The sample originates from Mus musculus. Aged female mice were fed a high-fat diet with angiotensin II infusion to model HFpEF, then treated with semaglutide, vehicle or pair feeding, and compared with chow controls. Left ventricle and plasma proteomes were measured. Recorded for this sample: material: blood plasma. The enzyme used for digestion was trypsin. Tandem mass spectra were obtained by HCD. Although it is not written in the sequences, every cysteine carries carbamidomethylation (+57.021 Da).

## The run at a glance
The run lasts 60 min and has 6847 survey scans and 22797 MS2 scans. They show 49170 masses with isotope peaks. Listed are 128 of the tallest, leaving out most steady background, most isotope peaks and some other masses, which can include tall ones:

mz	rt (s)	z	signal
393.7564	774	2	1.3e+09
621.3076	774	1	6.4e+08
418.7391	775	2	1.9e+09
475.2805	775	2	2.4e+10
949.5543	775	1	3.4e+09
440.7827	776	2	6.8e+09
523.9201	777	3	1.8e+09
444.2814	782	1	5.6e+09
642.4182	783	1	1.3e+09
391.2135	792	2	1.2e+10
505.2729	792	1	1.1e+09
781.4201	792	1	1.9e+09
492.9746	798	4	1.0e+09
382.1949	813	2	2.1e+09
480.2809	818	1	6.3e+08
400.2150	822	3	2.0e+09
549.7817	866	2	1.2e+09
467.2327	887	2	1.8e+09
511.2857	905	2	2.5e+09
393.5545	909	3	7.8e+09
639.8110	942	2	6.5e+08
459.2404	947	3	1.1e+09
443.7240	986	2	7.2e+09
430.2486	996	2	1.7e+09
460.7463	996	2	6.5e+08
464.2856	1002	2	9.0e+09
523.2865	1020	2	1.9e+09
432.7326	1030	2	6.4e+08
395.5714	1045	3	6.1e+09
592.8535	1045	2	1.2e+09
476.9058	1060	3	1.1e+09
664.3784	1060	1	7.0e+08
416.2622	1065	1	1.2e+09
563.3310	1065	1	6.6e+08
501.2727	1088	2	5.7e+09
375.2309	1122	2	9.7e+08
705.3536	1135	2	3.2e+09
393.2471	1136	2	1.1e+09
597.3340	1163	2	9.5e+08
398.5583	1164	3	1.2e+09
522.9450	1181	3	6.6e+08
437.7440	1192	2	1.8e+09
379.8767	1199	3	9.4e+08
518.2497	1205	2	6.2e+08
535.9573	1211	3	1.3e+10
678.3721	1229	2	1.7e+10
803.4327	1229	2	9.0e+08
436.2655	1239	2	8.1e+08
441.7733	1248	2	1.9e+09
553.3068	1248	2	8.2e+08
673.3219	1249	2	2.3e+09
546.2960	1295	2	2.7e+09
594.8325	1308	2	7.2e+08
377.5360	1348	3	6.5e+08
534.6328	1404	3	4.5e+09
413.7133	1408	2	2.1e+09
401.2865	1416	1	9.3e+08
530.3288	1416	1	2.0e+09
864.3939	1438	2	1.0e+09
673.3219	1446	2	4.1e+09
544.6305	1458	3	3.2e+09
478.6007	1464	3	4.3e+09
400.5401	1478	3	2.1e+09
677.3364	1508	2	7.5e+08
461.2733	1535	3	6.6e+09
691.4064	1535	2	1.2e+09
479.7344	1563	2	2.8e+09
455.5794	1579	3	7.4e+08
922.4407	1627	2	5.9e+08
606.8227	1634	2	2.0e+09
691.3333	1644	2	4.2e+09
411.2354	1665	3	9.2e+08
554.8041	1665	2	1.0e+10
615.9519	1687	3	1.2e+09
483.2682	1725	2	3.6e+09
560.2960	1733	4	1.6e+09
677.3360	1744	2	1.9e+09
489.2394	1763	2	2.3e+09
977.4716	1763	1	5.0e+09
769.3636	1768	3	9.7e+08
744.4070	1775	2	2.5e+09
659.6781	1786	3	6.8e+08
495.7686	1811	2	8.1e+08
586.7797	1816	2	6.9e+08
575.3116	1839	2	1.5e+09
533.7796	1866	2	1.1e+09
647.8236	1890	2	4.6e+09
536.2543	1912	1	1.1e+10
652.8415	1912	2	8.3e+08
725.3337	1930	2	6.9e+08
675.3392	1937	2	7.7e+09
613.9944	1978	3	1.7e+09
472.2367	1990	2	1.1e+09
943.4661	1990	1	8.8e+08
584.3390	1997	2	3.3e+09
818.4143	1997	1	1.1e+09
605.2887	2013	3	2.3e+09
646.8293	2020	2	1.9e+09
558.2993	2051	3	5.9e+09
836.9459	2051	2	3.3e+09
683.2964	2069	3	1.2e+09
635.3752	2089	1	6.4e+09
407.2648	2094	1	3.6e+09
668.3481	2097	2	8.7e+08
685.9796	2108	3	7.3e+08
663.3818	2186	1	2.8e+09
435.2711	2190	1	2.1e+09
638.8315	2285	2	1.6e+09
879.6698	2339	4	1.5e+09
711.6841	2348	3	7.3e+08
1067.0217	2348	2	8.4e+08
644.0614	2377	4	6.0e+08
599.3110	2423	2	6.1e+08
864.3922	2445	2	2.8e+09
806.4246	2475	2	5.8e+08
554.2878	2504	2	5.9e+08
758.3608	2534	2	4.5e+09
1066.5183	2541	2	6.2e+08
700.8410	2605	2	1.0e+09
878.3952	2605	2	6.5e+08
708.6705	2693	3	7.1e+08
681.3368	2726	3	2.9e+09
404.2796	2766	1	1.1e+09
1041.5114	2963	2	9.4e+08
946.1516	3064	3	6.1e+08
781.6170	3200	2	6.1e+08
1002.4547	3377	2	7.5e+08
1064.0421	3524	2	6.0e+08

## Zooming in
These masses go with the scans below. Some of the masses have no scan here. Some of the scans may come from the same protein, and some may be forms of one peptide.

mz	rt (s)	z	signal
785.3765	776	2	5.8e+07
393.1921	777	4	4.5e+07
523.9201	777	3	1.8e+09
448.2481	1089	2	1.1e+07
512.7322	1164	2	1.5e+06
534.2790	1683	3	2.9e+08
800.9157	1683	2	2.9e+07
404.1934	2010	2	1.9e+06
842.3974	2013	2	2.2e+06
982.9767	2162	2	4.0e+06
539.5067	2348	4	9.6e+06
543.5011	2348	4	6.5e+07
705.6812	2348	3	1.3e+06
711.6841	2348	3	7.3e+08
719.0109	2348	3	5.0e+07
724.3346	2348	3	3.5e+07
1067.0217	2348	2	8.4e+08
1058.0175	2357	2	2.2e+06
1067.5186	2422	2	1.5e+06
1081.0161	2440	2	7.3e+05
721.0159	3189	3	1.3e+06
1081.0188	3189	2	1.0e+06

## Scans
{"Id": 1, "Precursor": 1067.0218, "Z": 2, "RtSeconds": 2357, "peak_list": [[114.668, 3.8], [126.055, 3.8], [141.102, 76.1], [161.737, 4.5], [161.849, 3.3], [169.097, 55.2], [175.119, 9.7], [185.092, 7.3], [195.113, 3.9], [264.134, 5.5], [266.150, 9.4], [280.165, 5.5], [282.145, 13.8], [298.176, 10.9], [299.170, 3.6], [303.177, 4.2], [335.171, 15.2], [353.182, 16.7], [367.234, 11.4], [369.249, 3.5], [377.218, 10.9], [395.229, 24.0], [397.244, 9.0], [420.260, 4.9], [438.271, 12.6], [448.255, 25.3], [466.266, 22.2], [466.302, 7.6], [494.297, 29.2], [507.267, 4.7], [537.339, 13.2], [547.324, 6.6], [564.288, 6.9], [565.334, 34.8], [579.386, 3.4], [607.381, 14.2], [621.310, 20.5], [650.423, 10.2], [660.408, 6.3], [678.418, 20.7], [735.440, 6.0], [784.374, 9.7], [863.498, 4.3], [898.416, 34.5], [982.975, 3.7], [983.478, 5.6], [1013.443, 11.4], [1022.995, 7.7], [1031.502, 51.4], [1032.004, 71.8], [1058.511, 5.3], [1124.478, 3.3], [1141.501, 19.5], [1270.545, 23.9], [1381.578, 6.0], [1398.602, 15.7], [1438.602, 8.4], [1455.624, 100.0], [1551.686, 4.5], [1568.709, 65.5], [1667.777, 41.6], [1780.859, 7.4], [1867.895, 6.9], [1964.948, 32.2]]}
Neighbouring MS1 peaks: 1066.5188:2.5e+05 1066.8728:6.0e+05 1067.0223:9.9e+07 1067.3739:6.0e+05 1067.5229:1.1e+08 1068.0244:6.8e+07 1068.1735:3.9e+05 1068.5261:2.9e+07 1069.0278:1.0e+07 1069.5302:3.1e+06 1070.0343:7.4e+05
Assignments: y1 at 175.12, y2 at 303.18, y4 at 507.27, y5 at 564.29, y6 at 621.31, y7 at 784.37, y8 at 898.42, y9 at 1013.44, y10 at 1141.50, y11 at 1270.55, y12 at 1398.60, y13 at 1455.62, y14 at 1568.71, y15 at 1667.78, y16 at 1780.86, y17 at 1867.90, y18 at 1964.95, y18²⁺ at 982.98, y19²⁺ at 1031.50, b2 at 169.10, b3 at 266.15, b4 at 353.18, b5 at 466.27, b6 at 565.33, b7 at 678.42, b8 at 735.44, b9 at 863.50, y10-NH3 at 1124.48, y12-NH3 at 1381.58, y13-NH3 at 1438.60, y14-NH3 at 1551.69, y19-NH3²⁺ at 1023.00, b4-H2O at 335.17, b5-H2O at 448.26, b6-H2O at 547.32, b7-H2O at 660.41, a2 at 141.10, a5 at 438.27, a6 at 537.34, a7 at 650.42, precursor-NH3²⁺ at 1058.51, int(PS) at 185.09, int(PP) at 195.11, int(PPS-H2O) at 264.13, int(PSI-H2O) at 280.17, int(PPS) at 282.15, int(PSI) at 298.18, int(LGQ) at 299.17, int(PPSI) at 395.23, int(PSIV) at 397.24, int(PPSIV) at 494.30, int(PPSIVL) at 607.38, y18²⁺ M+1 at 983.48, y19²⁺ M+1 at 1032.00
Best candidate: APPSIVLGQEQDNYGGGFQR 0.99

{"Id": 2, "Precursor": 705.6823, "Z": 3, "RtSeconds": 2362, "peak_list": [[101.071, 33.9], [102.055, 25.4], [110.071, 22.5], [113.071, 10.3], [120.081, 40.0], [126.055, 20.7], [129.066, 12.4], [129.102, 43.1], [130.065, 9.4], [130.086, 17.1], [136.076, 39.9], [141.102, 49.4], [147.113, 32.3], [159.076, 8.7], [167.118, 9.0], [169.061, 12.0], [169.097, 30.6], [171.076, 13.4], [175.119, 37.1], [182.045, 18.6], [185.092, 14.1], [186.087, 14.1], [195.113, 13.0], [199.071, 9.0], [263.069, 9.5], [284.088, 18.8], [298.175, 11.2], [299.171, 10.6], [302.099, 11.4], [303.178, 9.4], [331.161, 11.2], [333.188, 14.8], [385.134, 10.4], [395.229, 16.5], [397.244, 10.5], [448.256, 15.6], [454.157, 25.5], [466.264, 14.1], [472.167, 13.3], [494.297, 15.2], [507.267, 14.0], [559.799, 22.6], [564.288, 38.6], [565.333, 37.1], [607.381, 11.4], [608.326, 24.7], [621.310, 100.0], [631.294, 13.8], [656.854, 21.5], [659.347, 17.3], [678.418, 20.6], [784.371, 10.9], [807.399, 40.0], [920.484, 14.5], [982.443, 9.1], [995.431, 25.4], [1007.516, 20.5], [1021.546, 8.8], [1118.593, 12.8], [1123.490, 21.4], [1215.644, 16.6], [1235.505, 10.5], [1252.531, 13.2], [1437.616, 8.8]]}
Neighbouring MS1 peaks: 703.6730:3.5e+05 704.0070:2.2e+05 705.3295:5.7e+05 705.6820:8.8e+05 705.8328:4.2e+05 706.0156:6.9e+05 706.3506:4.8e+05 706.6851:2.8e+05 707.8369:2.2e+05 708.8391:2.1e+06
Compared with scan 1, this peptide measures about 18.00 Da lighter. Recurring here: that scan's b6, b7, y1, y2, y4, y5, y6 and y7. Shifted by that mass: that scan's y9 to 995.43, y10 to 1123.49, y11 to 1252.53, y13 to 1437.62.
Assignments: y1 at 175.12, y2 at 303.18, y4 at 507.27, y5 at 564.29, y6 at 621.31, y7 at 784.37, y9 at 995.43, y10 at 1123.49, y11 at 1252.53, y13 at 1437.62, b2 at 169.10, b5 at 466.26, b6 at 565.33, b7 at 678.42, y11-NH3 at 1235.51, b5-H2O at 448.26, a2 at 141.10, int(PP-CO) at 167.12, int(PS) at 185.09, int(GQ) at 186.09, int(PP) at 195.11, int(PSI) at 298.18, int(LGQ) at 299.17, int(PPSI) at 395.23, int(PSIV) at 397.24, int(PPSIV) at 494.30, int(PPSIVL) at 607.38, imm Q at 101.07, imm E at 102.06, imm F at 120.08, imm Y at 136.08
Best candidate: APPSIVLGQEQD[-18.0106]NYGGGFQR 0.85

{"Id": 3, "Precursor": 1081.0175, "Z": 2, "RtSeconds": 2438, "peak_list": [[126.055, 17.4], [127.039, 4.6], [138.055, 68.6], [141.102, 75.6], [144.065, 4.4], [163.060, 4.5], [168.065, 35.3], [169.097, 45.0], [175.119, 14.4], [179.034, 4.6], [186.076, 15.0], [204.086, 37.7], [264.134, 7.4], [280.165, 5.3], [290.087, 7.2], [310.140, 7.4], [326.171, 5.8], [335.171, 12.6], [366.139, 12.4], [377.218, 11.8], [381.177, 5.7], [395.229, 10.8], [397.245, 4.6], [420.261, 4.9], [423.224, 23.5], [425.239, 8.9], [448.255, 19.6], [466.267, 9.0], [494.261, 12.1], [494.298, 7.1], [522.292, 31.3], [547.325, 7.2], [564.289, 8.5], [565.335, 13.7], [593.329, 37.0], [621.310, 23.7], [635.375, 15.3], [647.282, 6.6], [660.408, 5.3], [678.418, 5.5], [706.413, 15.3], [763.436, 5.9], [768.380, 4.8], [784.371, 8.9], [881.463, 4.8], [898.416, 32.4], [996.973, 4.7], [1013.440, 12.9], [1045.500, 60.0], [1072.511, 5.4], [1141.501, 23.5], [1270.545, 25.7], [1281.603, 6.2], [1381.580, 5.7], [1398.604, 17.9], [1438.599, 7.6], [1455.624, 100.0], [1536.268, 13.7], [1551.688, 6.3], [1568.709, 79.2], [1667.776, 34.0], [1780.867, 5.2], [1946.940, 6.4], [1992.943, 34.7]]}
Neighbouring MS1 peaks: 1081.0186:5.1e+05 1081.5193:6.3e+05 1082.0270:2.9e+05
Relative to scan 1, this peptide measures about 27.99 Da heavier. The peaks in common include scan 1's y9, y10, y11, y12, y13, y14, y15 and y16. Moved by the same mass: scan 1's b4 to 381.18, b5 to 494.26, b6 to 593.33, b7 to 706.41, b8 to 763.44.
Assignments: y1 at 175.12, y5 at 564.29, y6 at 621.31, y7 at 784.37, y8 at 898.42, y9 at 1013.44, y10 at 1141.50, y11 at 1270.55, y12 at 1398.60, y13 at 1455.62, y14 at 1568.71, y15 at 1667.78, y16 at 1780.87, y18 at 1992.94, y18²⁺ at 996.97, y19²⁺ at 1045.50, b2 at 169.10, b4 at 381.18, b5 at 494.26, b6 at 593.33, b7 at 706.41, b8 at 763.44, y12-NH3 at 1381.58, y13-NH3 at 1438.60, y14-NH3 at 1551.69, a2 at 141.10, a5 at 466.27, a6 at 565.34, a7 at 678.42, precursor-NH3²⁺ at 1072.51, int(PPS[+27.9949]) at 310.14, int(PS[+27.9949]I) at 326.17, int(PPS[+27.9949]I) at 423.22, int(PS[+27.9949]IV) at 425.24, int(PPS[+27.9949]IV) at 522.29, int(PPS[+27.9949]IVL) at 635.38
Best candidate: APPS[+27.9949]IVLGQEQDNYGGGFQR 0.85

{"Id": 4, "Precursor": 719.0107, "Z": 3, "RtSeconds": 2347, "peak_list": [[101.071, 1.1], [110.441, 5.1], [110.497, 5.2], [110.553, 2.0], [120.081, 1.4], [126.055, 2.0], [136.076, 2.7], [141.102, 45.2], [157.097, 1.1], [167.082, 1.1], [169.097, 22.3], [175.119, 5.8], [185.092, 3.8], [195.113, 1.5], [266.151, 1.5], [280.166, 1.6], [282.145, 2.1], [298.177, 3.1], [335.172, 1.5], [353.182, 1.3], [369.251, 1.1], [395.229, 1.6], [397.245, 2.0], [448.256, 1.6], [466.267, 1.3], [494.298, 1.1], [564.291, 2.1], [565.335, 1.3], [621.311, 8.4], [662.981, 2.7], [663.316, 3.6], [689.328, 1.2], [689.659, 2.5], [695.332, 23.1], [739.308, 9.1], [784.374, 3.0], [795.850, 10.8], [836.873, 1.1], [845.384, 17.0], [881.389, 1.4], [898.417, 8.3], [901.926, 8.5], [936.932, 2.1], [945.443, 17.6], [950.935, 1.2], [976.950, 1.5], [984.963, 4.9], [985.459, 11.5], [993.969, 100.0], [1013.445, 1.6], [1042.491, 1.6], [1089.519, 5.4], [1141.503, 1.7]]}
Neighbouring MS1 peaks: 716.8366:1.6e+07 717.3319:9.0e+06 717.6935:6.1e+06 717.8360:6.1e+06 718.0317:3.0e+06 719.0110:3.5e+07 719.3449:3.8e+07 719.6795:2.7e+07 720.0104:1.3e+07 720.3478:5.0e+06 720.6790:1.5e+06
Compared with scan 1, the neutral mass is about 21.98 Da heavier. Shared peaks include scan 1's b6, y1, y5, y6, y7, y8, y9 and y10. Shifted by that mass, divided by the ion's charge: scan 1's y18²⁺ to 993.97, y19²⁺ to 1042.49.
Assignments: y1 at 175.12, y5 at 564.29, y6 at 621.31, y7 at 784.37, y8 at 898.42, y9 at 1013.45, y10 at 1141.50, y13²⁺ at 739.31, y14²⁺ at 795.85, y15²⁺ at 845.38, y16²⁺ at 901.93, y17²⁺ at 945.44, y18²⁺ at 993.97, y18³⁺ at 662.98, y19²⁺ at 1042.49, y19³⁺ at 695.33, b2 at 169.10, b3 at 266.15, b4 at 353.18, b5 at 466.27, b6 at 565.34, y8-NH3 at 881.39, y15-NH3²⁺ at 836.87, y17-NH3²⁺ at 936.93, y18-H2O²⁺ at 984.96, y18-NH3²⁺ at 985.46, b4-H2O at 335.17, b5-H2O at 448.26, a2 at 141.10, int(PS-CO) at 157.10, int(PS-H2O) at 167.08, int(PS) at 185.09, int(PP) at 195.11, int(PSI-H2O) at 280.17, int(PPS) at 282.15, int(PSI) at 298.18, int(PPSI) at 395.23, int(PSIV) at 397.25, int(PPSIV) at 494.30, imm Q at 101.07, imm F at 120.08, imm Y at 136.08, y18³⁺ M+1 at 663.32
Best candidate: APPSIVLGQEQDNYGGGFQR plus a sodium ion in place of a proton (+21.982 Da), site not determined 0.90

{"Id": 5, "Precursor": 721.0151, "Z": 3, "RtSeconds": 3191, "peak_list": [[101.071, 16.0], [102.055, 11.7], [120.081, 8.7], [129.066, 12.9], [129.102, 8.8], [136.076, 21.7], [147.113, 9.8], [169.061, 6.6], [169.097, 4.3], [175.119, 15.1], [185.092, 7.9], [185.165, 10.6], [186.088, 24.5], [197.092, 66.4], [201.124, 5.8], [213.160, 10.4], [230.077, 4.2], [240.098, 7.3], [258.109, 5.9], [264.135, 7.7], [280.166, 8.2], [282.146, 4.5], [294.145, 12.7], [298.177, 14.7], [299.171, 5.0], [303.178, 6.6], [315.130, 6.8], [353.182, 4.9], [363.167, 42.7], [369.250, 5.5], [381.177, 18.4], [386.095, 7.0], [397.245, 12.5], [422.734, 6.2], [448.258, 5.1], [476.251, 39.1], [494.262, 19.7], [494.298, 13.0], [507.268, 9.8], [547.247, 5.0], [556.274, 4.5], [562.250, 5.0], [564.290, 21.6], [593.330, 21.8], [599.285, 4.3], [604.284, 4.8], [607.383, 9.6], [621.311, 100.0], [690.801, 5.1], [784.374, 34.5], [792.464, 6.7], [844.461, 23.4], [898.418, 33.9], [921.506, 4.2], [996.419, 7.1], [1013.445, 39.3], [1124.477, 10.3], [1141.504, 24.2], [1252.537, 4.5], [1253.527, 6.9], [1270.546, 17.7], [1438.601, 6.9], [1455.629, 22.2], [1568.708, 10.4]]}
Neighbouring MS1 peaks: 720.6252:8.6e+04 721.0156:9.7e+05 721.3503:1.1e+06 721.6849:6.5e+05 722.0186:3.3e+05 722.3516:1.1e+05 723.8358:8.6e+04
The same neutral mass as scan 3, in a different charge state, but 13 min later. A modification may sit on another residue here, which would move the fragments between the two sites. Shared peaks include scan 3's y6, y7, y8, y9, y10, y11, y13 and y14.
Assignments: y1 at 175.12, y2 at 303.18, y4 at 507.27, y5 at 564.29, y6 at 621.31, y7 at 784.37, y8 at 898.42, y9 at 1013.45, y10 at 1141.50, y11 at 1270.55, y13 at 1455.63, y14 at 1568.71, b2 at 197.09, b3 at 294.15, b4 at 381.18, b5 at 494.26, b6 at 593.33, y6-NH3 at 604.28, y9-NH3 at 996.42, y10-NH3 at 1124.48, y10-H2O²⁺ at 562.25, y11-H2O at 1252.54, y11-NH3 at 1253.53, y12-H2O²⁺ at 690.80, y13-NH3 at 1438.60, b4-H2O at 363.17, b5-H2O at 476.25, a2 at 169.10, a4 at 353.18, int(PS) at 185.09, int(IV-CO) at 185.17, int(GQ) at 186.09, int(SI) at 201.12, int(IV) at 213.16, int(DN) at 230.08, int(QE-H2O) at 240.10, int(QE) at 258.11, int(PPS-H2O) at 264.14, int(PSI-H2O) at 280.17, int(PPS) at 282.15, int(PSI) at 298.18, int(LGQ) at 299.17, int(GQE) at 315.13, int(PSIV) at 397.25, int(PPSIV) at 494.30, int(PPSIVL) at 607.38, imm Q at 101.07, imm E at 102.06, imm F at 120.08, imm Y at 136.08
Best candidate: [+27.9949]-APPSIVLGQEQDNYGGGFQR 0.85

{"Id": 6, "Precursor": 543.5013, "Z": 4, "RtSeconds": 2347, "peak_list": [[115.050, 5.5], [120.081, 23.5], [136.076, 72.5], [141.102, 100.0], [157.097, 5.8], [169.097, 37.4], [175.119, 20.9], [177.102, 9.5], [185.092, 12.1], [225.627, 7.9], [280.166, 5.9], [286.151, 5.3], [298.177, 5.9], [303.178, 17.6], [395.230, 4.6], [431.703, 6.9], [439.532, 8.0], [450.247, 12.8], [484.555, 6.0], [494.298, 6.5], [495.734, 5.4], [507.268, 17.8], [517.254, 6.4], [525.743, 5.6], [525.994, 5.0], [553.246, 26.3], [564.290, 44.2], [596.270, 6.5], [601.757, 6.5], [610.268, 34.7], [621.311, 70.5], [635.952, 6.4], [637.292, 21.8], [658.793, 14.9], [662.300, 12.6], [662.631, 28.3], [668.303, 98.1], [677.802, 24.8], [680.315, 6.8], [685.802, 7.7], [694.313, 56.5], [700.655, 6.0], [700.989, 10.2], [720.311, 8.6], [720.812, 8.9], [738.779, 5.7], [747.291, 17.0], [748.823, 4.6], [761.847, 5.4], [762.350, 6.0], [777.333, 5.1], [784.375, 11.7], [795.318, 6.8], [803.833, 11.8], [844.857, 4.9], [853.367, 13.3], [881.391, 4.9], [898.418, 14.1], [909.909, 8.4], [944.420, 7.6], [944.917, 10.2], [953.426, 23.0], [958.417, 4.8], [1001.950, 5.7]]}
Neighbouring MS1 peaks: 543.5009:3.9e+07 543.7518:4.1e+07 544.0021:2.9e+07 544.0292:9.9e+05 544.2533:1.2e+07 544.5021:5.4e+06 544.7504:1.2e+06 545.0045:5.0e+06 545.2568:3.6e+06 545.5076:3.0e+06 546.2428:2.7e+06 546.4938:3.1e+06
Relative to scan 1, the neutral mass is about 37.95 Da heavier. Recurring here: scan 1's b2, y1, y2, y4, y5, y6, y7 and y8. Moved by the same mass, divided by the ion's charge: that scan's y18²⁺ to 1001.95.
Assignments: y1 at 175.12, y2 at 303.18, y3 at 450.25, y3²⁺ at 225.63, y4 at 507.27, y5 at 564.29, y6 at 621.31, y7 at 784.38, y8 at 898.42, y13²⁺ at 747.29, y14²⁺ at 803.83, y15²⁺ at 853.37, y16²⁺ at 909.91, y17²⁺ at 953.43, y18²⁺ at 1001.95, y19⁴⁺ at 525.74, b2 at 169.10, y2-NH3 at 286.15, y8-NH3 at 881.39, y13-NH3²⁺ at 738.78, y14-NH3²⁺ at 795.32, y15-NH3²⁺ at 844.86, y17-H2O²⁺ at 944.42, y17-NH3²⁺ at 944.92, a2 at 141.10, int(GG) at 115.05, int(PS-CO) at 157.10, int(PS) at 185.09, int(PSI-H2O) at 280.17, int(PSI) at 298.18, int(PPSI) at 395.23, int(PPSIV) at 494.30, imm F at 120.08, imm Y at 136.08, y19⁴⁺ M+1 at 525.99
Best candidate: APPSIVLGQEQDNYGGGFQR with a calcium ion in place of two protons (+37.947 Da) (unlocalised) 0.90

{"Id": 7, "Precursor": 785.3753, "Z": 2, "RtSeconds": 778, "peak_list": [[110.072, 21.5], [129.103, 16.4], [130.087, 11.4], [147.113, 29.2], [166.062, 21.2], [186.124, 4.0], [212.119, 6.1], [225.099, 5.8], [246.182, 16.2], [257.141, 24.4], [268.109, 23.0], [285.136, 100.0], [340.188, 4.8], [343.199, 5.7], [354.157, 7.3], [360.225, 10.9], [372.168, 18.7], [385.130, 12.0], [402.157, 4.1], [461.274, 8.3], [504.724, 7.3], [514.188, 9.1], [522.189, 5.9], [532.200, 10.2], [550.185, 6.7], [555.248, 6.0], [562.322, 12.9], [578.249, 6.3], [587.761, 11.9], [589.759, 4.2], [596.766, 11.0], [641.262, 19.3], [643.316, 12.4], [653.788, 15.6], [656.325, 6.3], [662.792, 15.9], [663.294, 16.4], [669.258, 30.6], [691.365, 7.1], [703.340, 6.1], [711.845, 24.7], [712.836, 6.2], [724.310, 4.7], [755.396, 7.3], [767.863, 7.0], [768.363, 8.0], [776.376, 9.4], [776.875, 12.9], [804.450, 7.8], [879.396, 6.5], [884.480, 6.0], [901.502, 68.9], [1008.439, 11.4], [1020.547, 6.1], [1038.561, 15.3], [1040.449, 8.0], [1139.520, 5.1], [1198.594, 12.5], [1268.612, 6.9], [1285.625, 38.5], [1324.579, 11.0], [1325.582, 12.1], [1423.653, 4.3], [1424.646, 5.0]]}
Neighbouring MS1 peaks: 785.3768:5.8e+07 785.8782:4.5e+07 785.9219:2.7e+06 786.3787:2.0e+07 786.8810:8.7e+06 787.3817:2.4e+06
Assignments: y1 at 147.11, y2 at 246.18, y3 at 360.23, y4 at 461.27, y5 at 562.32, y6 at 691.37, y7 at 804.45, y8 at 901.50, y9 at 1038.56, y10 at 1198.59, y11 at 1285.63, y11²⁺ at 643.32, y12²⁺ at 711.85, b2 at 285.14, b3 at 372.17, b4 at 532.20, b5 at 669.26, b7 at 879.40, b8 at 1008.44, b8²⁺ at 504.72, b9²⁺ at 555.25, b11 at 1324.58, b11²⁺ at 662.79, b12 at 1423.65, y1-H2O at 129.10, y1-NH3 at 130.09, y3-NH3 at 343.20, y8-NH3 at 884.48, y9-H2O at 1020.55, b3-H2O at 354.16, b4-H2O at 514.19, b10-H2O²⁺ at 596.77, b11-H2O²⁺ at 653.79, a2 at 257.14, a5 at 641.26, precursor-H2O²⁺ at 776.38, precursor-NH3²⁺ at 776.88, int(HS) at 225.10, int(PLE) at 340.19, int(HSC) at 385.13, int(HSCH) at 522.19, int(PLETTN) at 656.33, imm H at 110.07, b11²⁺ M+1 at 663.29, b11 M+1 at 1325.58, b12 M+1 at 1424.65
Best candidate: FHSCHPLETTNVK 0.99

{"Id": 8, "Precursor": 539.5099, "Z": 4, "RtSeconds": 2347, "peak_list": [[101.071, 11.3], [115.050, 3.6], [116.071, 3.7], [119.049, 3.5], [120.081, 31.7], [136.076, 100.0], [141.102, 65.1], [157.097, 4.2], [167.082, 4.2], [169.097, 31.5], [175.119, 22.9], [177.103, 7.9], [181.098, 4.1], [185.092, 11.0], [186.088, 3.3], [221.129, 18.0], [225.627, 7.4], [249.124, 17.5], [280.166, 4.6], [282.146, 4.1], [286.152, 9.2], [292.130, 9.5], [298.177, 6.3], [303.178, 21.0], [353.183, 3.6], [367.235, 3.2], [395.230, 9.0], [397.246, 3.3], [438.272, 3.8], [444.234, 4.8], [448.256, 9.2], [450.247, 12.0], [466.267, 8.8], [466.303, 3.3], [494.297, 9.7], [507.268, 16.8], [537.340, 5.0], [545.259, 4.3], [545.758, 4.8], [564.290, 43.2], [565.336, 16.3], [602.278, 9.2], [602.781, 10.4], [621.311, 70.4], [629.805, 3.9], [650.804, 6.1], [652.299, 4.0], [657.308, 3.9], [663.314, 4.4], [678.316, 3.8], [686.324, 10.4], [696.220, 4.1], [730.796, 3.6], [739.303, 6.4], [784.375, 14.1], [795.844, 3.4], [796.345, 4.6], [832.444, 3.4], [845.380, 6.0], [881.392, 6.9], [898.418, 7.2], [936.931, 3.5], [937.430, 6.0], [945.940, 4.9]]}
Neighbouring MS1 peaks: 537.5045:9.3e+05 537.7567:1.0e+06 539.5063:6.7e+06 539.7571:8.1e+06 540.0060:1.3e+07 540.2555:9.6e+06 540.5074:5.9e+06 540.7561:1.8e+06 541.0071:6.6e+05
The same neutral mass as scan 4, at another charge and at about the same time. Shared peaks include scan 4's y1, y5, y6, y7, y8, y13²⁺, y14²⁺ and y15²⁺.
Assignments: y1 at 175.12, y2 at 303.18, y3 at 450.25, y3²⁺ at 225.63, y4 at 507.27, y5 at 564.29, y6 at 621.31, y7 at 784.38, y8 at 898.42, y13²⁺ at 739.30, y14²⁺ at 795.84, y15²⁺ at 845.38, b2 at 169.10, b4 at 353.18, b5 at 466.27, b6 at 565.34, y2-NH3 at 286.15, y8-NH3 at 881.39, y13-NH3²⁺ at 730.80, y17-NH3²⁺ at 936.93, b5-H2O at 448.26, a2 at 141.10, a5 at 438.27, a6 at 537.34, int(GG) at 115.05, int(PS-CO) at 157.10, int(PS-H2O) at 167.08, int(PS) at 185.09, int(GQ) at 186.09, int(PSI-H2O) at 280.17, int(PPS) at 282.15, int(PSI) at 298.18, int(PPSI) at 395.23, int(PSIV) at 397.25, int(PPSIV) at 494.30, imm Q at 101.07, imm F at 120.08, imm Y at 136.08, y14²⁺ M+1 at 796.35, y17-NH3²⁺ M+1 at 937.43
Best candidate: APPSIVLGQEQDNYGGGFQR and a sodium ion in place of a proton (+21.982 Da), position not fixed by the fragments 0.90

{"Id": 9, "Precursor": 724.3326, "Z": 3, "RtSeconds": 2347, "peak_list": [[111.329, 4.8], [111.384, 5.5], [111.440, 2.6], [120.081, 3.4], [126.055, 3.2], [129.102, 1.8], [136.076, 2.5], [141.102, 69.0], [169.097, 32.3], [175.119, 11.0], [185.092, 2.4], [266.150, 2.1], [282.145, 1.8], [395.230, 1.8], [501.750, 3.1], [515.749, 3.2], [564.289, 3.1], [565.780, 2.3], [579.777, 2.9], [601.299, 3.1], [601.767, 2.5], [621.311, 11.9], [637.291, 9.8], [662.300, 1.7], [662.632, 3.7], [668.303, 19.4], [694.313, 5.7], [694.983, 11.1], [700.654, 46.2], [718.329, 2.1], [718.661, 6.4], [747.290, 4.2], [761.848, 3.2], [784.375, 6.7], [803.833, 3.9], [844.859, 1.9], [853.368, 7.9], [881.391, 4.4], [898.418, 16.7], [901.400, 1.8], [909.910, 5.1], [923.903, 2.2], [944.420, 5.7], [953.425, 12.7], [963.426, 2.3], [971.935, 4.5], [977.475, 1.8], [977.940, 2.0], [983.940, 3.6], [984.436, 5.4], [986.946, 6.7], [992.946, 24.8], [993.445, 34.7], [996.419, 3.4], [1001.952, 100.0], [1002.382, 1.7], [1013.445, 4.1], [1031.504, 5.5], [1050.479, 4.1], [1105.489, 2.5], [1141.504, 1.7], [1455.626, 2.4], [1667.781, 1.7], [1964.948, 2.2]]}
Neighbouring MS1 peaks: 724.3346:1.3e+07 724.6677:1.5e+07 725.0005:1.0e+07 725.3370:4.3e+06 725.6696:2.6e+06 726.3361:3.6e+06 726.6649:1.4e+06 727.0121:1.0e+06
The same neutral mass as scan 6, in a different charge state and at about the same time. Recurring here: scan 6's y7, y8, y13²⁺, y14²⁺, y15²⁺, y16²⁺, y17²⁺ and y18²⁺.
Assignments: y1 at 175.12, y5 at 564.29, y6 at 621.31, y7 at 784.38, y8 at 898.42, y9 at 1013.45, y10 at 1141.50, y13²⁺ at 747.29, y14²⁺ at 803.83, y15²⁺ at 853.37, y16²⁺ at 909.91, y17²⁺ at 953.43, y18²⁺ at 1001.95, y18³⁺ at 668.30, y19²⁺ at 1050.48, y19³⁺ at 700.65, b2 at 169.10, b3 at 266.15, y8-NH3 at 881.39, y9-NH3 at 996.42, y15-NH3²⁺ at 844.86, y16-NH3²⁺ at 901.40, y17-H2O²⁺ at 944.42, y18-H2O²⁺ at 992.95, y18-NH3²⁺ at 993.45, a2 at 141.10, precursor-H2O³⁺ at 718.33, precursor-NH3³⁺ at 718.66, int(PS) at 185.09, int(PPS) at 282.15, int(PPSI) at 395.23, imm F at 120.08, imm Y at 136.08
Best candidate: APPSIVLGQEQDNYGGGFQR plus a calcium ion in place of two protons (+37.947 Da), site not determined 0.90

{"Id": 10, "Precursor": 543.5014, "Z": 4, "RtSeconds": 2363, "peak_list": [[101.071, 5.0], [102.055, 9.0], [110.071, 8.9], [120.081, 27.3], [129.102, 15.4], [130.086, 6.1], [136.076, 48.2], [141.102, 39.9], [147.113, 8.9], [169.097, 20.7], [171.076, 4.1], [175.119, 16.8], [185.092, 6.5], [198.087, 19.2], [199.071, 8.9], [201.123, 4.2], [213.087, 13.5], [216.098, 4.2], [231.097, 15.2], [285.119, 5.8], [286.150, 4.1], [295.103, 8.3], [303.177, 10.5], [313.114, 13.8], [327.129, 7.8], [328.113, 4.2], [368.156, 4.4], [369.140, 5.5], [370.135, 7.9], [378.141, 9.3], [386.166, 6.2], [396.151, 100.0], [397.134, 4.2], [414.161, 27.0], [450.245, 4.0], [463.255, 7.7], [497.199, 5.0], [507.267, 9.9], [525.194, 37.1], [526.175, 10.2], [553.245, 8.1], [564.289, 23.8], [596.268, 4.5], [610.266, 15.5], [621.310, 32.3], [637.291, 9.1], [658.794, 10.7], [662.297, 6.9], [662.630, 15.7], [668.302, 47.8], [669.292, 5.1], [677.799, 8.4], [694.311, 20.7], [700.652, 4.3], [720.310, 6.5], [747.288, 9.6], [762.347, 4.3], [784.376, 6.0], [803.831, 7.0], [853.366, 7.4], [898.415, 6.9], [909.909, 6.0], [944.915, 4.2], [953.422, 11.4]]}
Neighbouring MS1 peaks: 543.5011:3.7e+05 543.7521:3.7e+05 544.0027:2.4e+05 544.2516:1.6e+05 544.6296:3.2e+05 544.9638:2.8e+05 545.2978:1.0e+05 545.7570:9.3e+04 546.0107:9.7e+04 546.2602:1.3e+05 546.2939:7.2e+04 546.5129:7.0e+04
The same precursor as scan 6 and at about the same time. Recurring here: scan 6's y6, y7, y8, y13²⁺, y14²⁺, y15²⁺, y16²⁺ and y17²⁺.
Assignments: y1 at 175.12, y2 at 303.18, y3 at 450.25, y4 at 507.27, y5 at 564.29, y6 at 621.31, y7 at 784.38, y8 at 898.42, y13²⁺ at 747.29, y14²⁺ at 803.83, y15²⁺ at 853.37, y16²⁺ at 909.91, y17²⁺ at 953.42, b2 at 169.10, y2-NH3 at 286.15, y17-NH3²⁺ at 944.92, a2 at 141.10, imm Q at 101.07, imm F at 120.08, imm Y at 136.08
Best candidate: APPSIVLGQEQDNYGGGFQR + a calcium ion in place of two protons (+37.947 Da) (site open) 0.90

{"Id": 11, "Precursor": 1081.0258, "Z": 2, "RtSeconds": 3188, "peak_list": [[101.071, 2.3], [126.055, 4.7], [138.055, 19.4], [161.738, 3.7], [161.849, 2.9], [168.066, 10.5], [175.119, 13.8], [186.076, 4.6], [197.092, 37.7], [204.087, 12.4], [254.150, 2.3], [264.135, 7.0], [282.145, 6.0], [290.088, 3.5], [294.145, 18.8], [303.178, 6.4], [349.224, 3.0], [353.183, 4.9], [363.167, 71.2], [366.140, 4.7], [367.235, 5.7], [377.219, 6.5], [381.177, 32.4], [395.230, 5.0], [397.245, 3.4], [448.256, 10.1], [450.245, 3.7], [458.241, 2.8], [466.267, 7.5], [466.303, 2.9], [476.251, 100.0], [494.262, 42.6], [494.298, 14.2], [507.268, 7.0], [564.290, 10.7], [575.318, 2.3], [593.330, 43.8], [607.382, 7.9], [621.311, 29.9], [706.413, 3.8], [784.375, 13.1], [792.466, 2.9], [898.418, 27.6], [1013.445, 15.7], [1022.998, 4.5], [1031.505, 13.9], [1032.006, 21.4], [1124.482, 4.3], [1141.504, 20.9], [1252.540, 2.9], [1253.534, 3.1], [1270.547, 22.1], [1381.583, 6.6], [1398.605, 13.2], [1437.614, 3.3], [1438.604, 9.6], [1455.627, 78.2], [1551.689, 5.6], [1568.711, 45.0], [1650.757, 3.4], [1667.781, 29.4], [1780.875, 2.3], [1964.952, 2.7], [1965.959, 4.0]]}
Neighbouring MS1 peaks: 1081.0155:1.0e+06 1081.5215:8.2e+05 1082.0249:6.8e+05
Same neutral mass as scan 5, at another charge and at about the same time. The peaks in common include scan 5's y6, y7, y8, y9, y10, y11, y13 and y14.
Assignments: y1 at 175.12, y2 at 303.18, y3 at 450.25, y4 at 507.27, y5 at 564.29, y6 at 621.31, y7 at 784.38, y8 at 898.42, y9 at 1013.45, y10 at 1141.50, y11 at 1270.55, y12 at 1398.61, y13 at 1455.63, y14 at 1568.71, y15 at 1667.78, y16 at 1780.88, y18 at 1964.95, y19²⁺ at 1031.51, b2 at 197.09, b3 at 294.15, b4 at 381.18, b5 at 494.26, b6 at 593.33, b7 at 706.41, y10-NH3 at 1124.48, y11-H2O at 1252.54, y12-NH3 at 1381.58, y13-H2O at 1437.61, y13-NH3 at 1438.60, y14-NH3 at 1551.69, y15-NH3 at 1650.76, y19-NH3²⁺ at 1023.00, b4-H2O at 363.17, b5-H2O at 476.25, b6-H2O at 575.32, a4 at 353.18, a5 at 466.27, int(PPS-H2O) at 264.14, int(PPS) at 282.15, int(PPSI) at 395.23, int(PSIV) at 397.25, int(PPSIV) at 494.30, int(PPSIVL) at 607.38, imm Q at 101.07, y19²⁺ M+1 at 1032.01, y11-H2O M+1 at 1253.53, y18 M+1 at 1965.96
Best candidate: [+27.9949]-APPSIVLGQEQDNYGGGFQR 0.90

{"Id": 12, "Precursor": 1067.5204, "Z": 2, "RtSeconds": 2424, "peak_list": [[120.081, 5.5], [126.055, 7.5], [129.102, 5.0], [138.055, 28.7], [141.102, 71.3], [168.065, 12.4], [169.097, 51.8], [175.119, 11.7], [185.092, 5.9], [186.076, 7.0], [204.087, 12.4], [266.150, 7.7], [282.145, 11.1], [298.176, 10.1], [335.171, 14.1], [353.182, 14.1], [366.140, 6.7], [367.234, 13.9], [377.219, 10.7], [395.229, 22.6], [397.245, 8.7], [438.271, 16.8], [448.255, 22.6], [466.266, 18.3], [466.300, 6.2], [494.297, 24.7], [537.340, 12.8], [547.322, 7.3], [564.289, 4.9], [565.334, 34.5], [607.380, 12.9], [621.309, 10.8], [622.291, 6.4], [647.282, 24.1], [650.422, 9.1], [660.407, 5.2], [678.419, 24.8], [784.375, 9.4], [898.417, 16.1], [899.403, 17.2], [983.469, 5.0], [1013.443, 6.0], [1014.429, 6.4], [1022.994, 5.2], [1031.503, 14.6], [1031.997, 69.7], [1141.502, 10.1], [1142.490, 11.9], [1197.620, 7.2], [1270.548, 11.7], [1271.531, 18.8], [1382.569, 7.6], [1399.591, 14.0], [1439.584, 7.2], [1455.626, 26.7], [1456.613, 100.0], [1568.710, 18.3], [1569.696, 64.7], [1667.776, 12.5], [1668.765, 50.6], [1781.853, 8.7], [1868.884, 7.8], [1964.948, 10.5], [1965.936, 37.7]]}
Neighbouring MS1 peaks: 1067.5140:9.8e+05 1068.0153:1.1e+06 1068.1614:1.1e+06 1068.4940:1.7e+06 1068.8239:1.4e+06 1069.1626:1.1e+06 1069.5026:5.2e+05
Relative to scan 1, the neutral mass is about 1.00 Da heavier. The peaks in common include that scan's b4, b5, b6, b7, y1, y5, y6 and y7. Shifted by that mass: scan 1's y8 to 899.40, y9 to 1014.43, y10 to 1142.49, y11 to 1271.53, y12 to 1399.59.
Assignments: y1 at 175.12, y5 at 564.29, y6 at 621.31, y7 at 784.38, y8 at 899.40, y9 at 1014.43, y10 at 1142.49, y11 at 1271.53, y12 at 1399.59, y13 at 1456.61, y14 at 1569.70, y15 at 1668.77, y16 at 1781.85, y17 at 1868.88, y18 at 1965.94, y18²⁺ at 983.47, y19²⁺ at 1032.00, b2 at 169.10, b3 at 266.15, b4 at 353.18, b5 at 466.27, b6 at 565.33, b7 at 678.42, y12-NH3 at 1382.57, y13-NH3 at 1439.58, y19-H2O²⁺ at 1022.99, b4-H2O at 335.17, b5-H2O at 448.26, b6-H2O at 547.32, b7-H2O at 660.41, a2 at 141.10, a5 at 438.27, a6 at 537.34, a7 at 650.42, int(PS) at 185.09, int(PPS) at 282.15, int(PSI) at 298.18, int(PPSI) at 395.23, int(PSIV) at 397.25, int(PPSIV) at 494.30, int(PPSIVL) at 607.38, imm F at 120.08
Best candidate: APPSIVLGQEQDN[+0.9840]YGGGFQR 0.70; or APPSIVLGQEQ[+0.9840]DNYGGGFQR 0.15
The site of the modification is ambiguous.

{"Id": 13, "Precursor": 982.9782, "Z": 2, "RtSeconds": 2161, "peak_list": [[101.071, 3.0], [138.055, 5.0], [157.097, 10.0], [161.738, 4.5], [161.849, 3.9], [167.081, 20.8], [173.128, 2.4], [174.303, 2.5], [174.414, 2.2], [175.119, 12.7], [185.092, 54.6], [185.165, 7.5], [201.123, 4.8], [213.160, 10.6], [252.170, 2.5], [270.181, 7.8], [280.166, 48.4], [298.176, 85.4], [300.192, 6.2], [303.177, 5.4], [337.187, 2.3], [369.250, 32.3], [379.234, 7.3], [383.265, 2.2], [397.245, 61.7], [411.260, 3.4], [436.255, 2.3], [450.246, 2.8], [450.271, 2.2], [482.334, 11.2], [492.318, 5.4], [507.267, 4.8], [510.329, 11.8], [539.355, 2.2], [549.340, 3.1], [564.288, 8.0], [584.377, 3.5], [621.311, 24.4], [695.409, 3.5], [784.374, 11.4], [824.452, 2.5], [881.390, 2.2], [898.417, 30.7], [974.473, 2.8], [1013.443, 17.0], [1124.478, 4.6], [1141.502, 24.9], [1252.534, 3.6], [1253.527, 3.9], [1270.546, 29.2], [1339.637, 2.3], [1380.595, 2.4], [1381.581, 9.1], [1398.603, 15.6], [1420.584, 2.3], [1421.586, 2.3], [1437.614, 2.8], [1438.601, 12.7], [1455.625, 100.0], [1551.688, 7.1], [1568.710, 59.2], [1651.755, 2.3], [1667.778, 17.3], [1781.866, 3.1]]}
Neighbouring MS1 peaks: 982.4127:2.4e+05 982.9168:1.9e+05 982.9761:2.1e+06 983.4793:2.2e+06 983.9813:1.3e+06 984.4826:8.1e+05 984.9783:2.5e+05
Compared with scan 1, the neutral mass is about 168.09 Da lighter. The peaks in common include that scan's y8, y9, y10, y11, y12, y13, y14 and y15. Moved by the same mass: scan 1's b4 to 185.09 (b2 here), b5 to 298.18 (b3 here), b6 to 397.25 (b4 here), b7 to 510.33 (b5 here), b9 to 695.41 (b7 here).
Assignments: y1 at 175.12, y2 at 303.18, y3 at 450.25, y4 at 507.27, y5 at 564.29, y6 at 621.31, y7 at 784.37, y8 at 898.42, y9 at 1013.44, y10 at 1141.50, y11 at 1270.55, y12 at 1398.60, y13 at 1455.63, y14 at 1568.71, y15 at 1667.78, b2 at 185.09, b3 at 298.18, b4 at 397.25, b5 at 510.33, b7 at 695.41, b8 at 824.45, y8-NH3 at 881.39, y10-NH3 at 1124.48, y11-H2O at 1252.53, y11-NH3 at 1253.53, y12-H2O at 1380.60, y12-NH3 at 1381.58, y13-H2O at 1437.61, y13-NH3 at 1438.60, y14-NH3 at 1551.69, b2-H2O at 167.08, b3-H2O at 280.17, b4-H2O at 379.23, b5-H2O at 492.32, b6-H2O at 549.34, a2 at 157.10, a3 at 270.18, a4 at 369.25, a5 at 482.33, int(SI-CO) at 173.13, int(IV-CO) at 185.17, int(SI) at 201.12, int(IV) at 213.16, int(SIV) at 300.19, int(IVLG) at 383.27, imm Q at 101.07
Best candidate: PSIVLGQEQDNYGGGFQR 0.99

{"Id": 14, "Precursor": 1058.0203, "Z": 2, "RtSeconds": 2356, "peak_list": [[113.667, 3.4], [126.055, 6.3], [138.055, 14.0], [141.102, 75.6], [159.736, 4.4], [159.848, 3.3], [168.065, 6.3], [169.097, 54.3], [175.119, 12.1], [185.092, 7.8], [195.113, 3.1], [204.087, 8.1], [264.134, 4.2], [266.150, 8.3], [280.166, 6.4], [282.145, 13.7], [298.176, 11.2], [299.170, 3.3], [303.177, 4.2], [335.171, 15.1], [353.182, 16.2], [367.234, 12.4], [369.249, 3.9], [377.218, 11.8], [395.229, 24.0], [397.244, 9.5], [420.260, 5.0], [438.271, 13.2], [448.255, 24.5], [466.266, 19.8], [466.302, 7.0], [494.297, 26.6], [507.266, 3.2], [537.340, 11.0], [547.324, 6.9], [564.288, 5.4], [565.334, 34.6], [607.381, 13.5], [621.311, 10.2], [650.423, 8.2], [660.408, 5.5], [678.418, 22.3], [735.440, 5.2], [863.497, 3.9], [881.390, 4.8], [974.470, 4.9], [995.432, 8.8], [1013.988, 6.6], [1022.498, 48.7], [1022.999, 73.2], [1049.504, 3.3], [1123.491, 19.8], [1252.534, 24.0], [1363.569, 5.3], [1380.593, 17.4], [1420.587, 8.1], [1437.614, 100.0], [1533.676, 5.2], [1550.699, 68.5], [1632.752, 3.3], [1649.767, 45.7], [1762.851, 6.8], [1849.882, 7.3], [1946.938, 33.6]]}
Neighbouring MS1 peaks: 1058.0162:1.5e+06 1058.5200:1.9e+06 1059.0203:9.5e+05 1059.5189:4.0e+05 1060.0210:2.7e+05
Same neutral mass as scan 2, at another charge and at about the same time. Shared peaks include scan 2's y2, y4, y5, y6, y9, y10, y11 and y13.
Assignments: y1 at 175.12, y2 at 303.18, y4 at 507.27, y5 at 564.29, y6 at 621.31, y9 at 995.43, y10 at 1123.49, y11 at 1252.53, y12 at 1380.59, y13 at 1437.61, y14 at 1550.70, y15 at 1649.77, y16 at 1762.85, y17 at 1849.88, y18 at 1946.94, y19²⁺ at 1022.50, b2 at 169.10, b3 at 266.15, b4 at 353.18, b5 at 466.27, b6 at 565.33, b7 at 678.42, b8 at 735.44, b9 at 863.50, y8-NH3 at 881.39, y12-NH3 at 1363.57, y13-NH3 at 1420.59, y14-NH3 at 1533.68, y15-NH3 at 1632.75, y19-NH3²⁺ at 1013.99, b4-H2O at 335.17, b5-H2O at 448.26, b6-H2O at 547.32, b7-H2O at 660.41, a2 at 141.10, a5 at 438.27, a6 at 537.34, a7 at 650.42, precursor-NH3²⁺ at 1049.50, int(PS) at 185.09, int(PP) at 195.11, int(PPS-H2O) at 264.13, int(PSI-H2O) at 280.17, int(PPS) at 282.15, int(PSI) at 298.18, int(LGQ) at 299.17, int(PPSI) at 395.23, int(PSIV) at 397.24, int(PPSIV) at 494.30, int(PPSIVL) at 607.38, y19²⁺ M+1 at 1023.00
Best candidate: APPSIVLGQEQD[-18.0106]NYGGGFQR 0.90

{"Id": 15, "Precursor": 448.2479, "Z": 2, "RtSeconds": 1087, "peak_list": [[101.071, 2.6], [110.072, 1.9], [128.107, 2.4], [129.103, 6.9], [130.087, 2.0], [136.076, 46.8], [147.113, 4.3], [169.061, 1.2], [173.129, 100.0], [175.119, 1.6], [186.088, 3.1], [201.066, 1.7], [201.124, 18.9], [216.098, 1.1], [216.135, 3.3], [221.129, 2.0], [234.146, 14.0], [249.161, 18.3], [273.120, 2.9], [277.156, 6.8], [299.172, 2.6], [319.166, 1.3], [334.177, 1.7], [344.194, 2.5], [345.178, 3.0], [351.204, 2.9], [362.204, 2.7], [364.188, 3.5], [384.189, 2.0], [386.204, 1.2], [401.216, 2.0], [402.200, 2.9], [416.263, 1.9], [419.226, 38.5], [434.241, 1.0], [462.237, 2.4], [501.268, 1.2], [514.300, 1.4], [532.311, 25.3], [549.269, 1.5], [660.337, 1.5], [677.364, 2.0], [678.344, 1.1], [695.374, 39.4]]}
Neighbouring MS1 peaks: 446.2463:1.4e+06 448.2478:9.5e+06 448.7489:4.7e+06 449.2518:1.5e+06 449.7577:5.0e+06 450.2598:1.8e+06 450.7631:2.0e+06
Assignments: y1 at 147.11, y2 at 234.15, y3 at 362.20, y4 at 419.23, y5 at 532.31, y6 at 695.37, b2 at 201.12, b3 at 364.19, y1-H2O at 129.10, y1-NH3 at 130.09, y2-H2O at 216.14, y3-H2O at 344.19, y3-NH3 at 345.18, y4-H2O at 401.22, y4-NH3 at 402.20, y5-H2O at 514.30, y6-H2O at 677.36, y6-NH3 at 678.34, a2 at 173.13, int(GQ) at 186.09, int(QS) at 216.10, int(LY-CO) at 249.16, int(GQS) at 273.12, int(LY) at 277.16, int(IGQ) at 299.17, int(YIG) at 334.18, int(IGQS) at 386.20, int(YIGQ) at 462.24, imm Q at 101.07, imm Y at 136.08
Best candidate: SLYIGQSK 0.99

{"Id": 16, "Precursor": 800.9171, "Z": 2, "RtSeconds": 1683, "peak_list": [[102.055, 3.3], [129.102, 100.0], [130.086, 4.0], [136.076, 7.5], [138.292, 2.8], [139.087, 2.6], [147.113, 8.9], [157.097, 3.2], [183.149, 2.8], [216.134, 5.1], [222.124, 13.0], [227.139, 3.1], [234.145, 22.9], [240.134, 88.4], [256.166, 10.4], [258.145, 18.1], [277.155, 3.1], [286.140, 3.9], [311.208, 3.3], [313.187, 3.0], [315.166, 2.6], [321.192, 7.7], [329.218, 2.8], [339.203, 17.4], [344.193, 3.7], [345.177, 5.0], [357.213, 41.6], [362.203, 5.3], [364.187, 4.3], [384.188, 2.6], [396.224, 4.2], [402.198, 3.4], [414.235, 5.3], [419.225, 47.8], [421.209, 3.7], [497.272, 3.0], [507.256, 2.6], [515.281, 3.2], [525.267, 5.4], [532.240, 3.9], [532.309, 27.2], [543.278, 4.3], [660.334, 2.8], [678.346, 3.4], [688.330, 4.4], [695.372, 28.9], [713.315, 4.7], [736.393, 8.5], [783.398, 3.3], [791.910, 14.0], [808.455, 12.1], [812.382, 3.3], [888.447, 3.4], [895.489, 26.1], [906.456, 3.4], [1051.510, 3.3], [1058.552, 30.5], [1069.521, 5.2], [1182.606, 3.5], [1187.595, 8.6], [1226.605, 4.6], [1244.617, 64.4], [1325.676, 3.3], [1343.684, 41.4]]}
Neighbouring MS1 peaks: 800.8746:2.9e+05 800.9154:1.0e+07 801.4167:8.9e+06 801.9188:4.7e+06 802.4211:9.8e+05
Relative to scan 15, this peptide measures about 705.34 Da heavier. Shared peaks include that scan's y1, y2, y3, y4, y5 and y6. Moved by the same mass: that scan's b2 to 906.46 (b8 here), b3 to 1069.52 (b9 here).
Assignments: y1 at 147.11, y2 at 234.15, y3 at 362.20, y4 at 419.23, y5 at 532.31, y6 at 695.37, y7 at 808.46, y8 at 895.49, y9 at 1058.55, y10 at 1187.60, y11 at 1244.62, y12 at 1343.68, y13²⁺ at 736.39, b2 at 258.15, b3 at 357.21, b4 at 414.24, b5 at 543.28, b8 at 906.46, b9 at 1069.52, b10 at 1182.61, y1-H2O at 129.10, y1-NH3 at 130.09, y2-H2O at 216.13, y3-H2O at 344.19, y3-NH3 at 345.18, y4-NH3 at 402.20, y5-NH3 at 515.28, y6-NH3 at 678.35, y11-H2O at 1226.61, y12-H2O at 1325.68, b2-H2O at 240.13, b3-H2O at 339.20, b4-H2O at 396.22, b5-H2O at 525.27, b6-H2O at 688.33, b8-H2O at 888.45, b9-H2O at 1051.51, a1 at 102.06, a3 at 329.22, precursor-H2O²⁺ at 791.91, int(VG) at 157.10, int(LY) at 277.16, int(VGE) at 286.14, int(YSL) at 364.19, imm Y at 136.08
Best candidate: EKVGEYSLYIGQSK 0.99

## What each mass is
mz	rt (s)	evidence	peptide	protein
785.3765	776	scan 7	FHSCHPLETTNVK	Lifr
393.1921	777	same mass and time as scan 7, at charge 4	FHSCHPLETTNVK	Lifr
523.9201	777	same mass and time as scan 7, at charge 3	FHSCHPLETTNVK	Lifr
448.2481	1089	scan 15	SLYIGQSK	Apcs
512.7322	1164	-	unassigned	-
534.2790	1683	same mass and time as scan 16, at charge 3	EKVGEYSLYIGQSK	Apcs
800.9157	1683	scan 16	EKVGEYSLYIGQSK	Apcs
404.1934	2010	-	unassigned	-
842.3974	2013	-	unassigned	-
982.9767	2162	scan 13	PSIVLGQEQDNYGGGFQR	Apcs
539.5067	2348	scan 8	APPSIVLGQEQDNYGGGFQR + a sodium ion in place of a proton (+21.982 Da) (site open)	Apcs
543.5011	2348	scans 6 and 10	APPSIVLGQEQDNYGGGFQR with a calcium ion in place of two protons (+37.947 Da) (unlocalised)	Apcs
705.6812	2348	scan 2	APPSIVLGQEQD[-18.0106]NYGGGFQR	Apcs
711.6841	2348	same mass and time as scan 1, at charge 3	APPSIVLGQEQDNYGGGFQR	Apcs
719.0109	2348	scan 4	APPSIVLGQEQDNYGGGFQR + a sodium ion in place of a proton (+21.982 Da) (site open)	Apcs
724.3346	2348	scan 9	APPSIVLGQEQDNYGGGFQR + a calcium ion in place of two protons (+37.947 Da) (site open)	Apcs
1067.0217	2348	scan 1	APPSIVLGQEQDNYGGGFQR	Apcs
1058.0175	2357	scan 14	APPSIVLGQEQD[-18.0106]NYGGGFQR	Apcs
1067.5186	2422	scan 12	APPSIVLGQEQDN[+0.9840]YGGGFQR (site uncertain)	Apcs
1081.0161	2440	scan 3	APPS[+27.9949]IVLGQEQDNYGGGFQR	Apcs
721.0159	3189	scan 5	[+27.9949]-APPSIVLGQEQDNYGGGFQR	Apcs
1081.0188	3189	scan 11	[+27.9949]-APPSIVLGQEQDNYGGGFQR	Apcs

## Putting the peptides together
- Scans 1, 2, 3, 4, 5, 6, 8, 9, 10, 11, 12, 13, 14, 15 and 16: 4 peptides of Serum amyloid P-component (Apcs, P12246). These scans cover residues 86-99 and 147-166 of its 224 residues.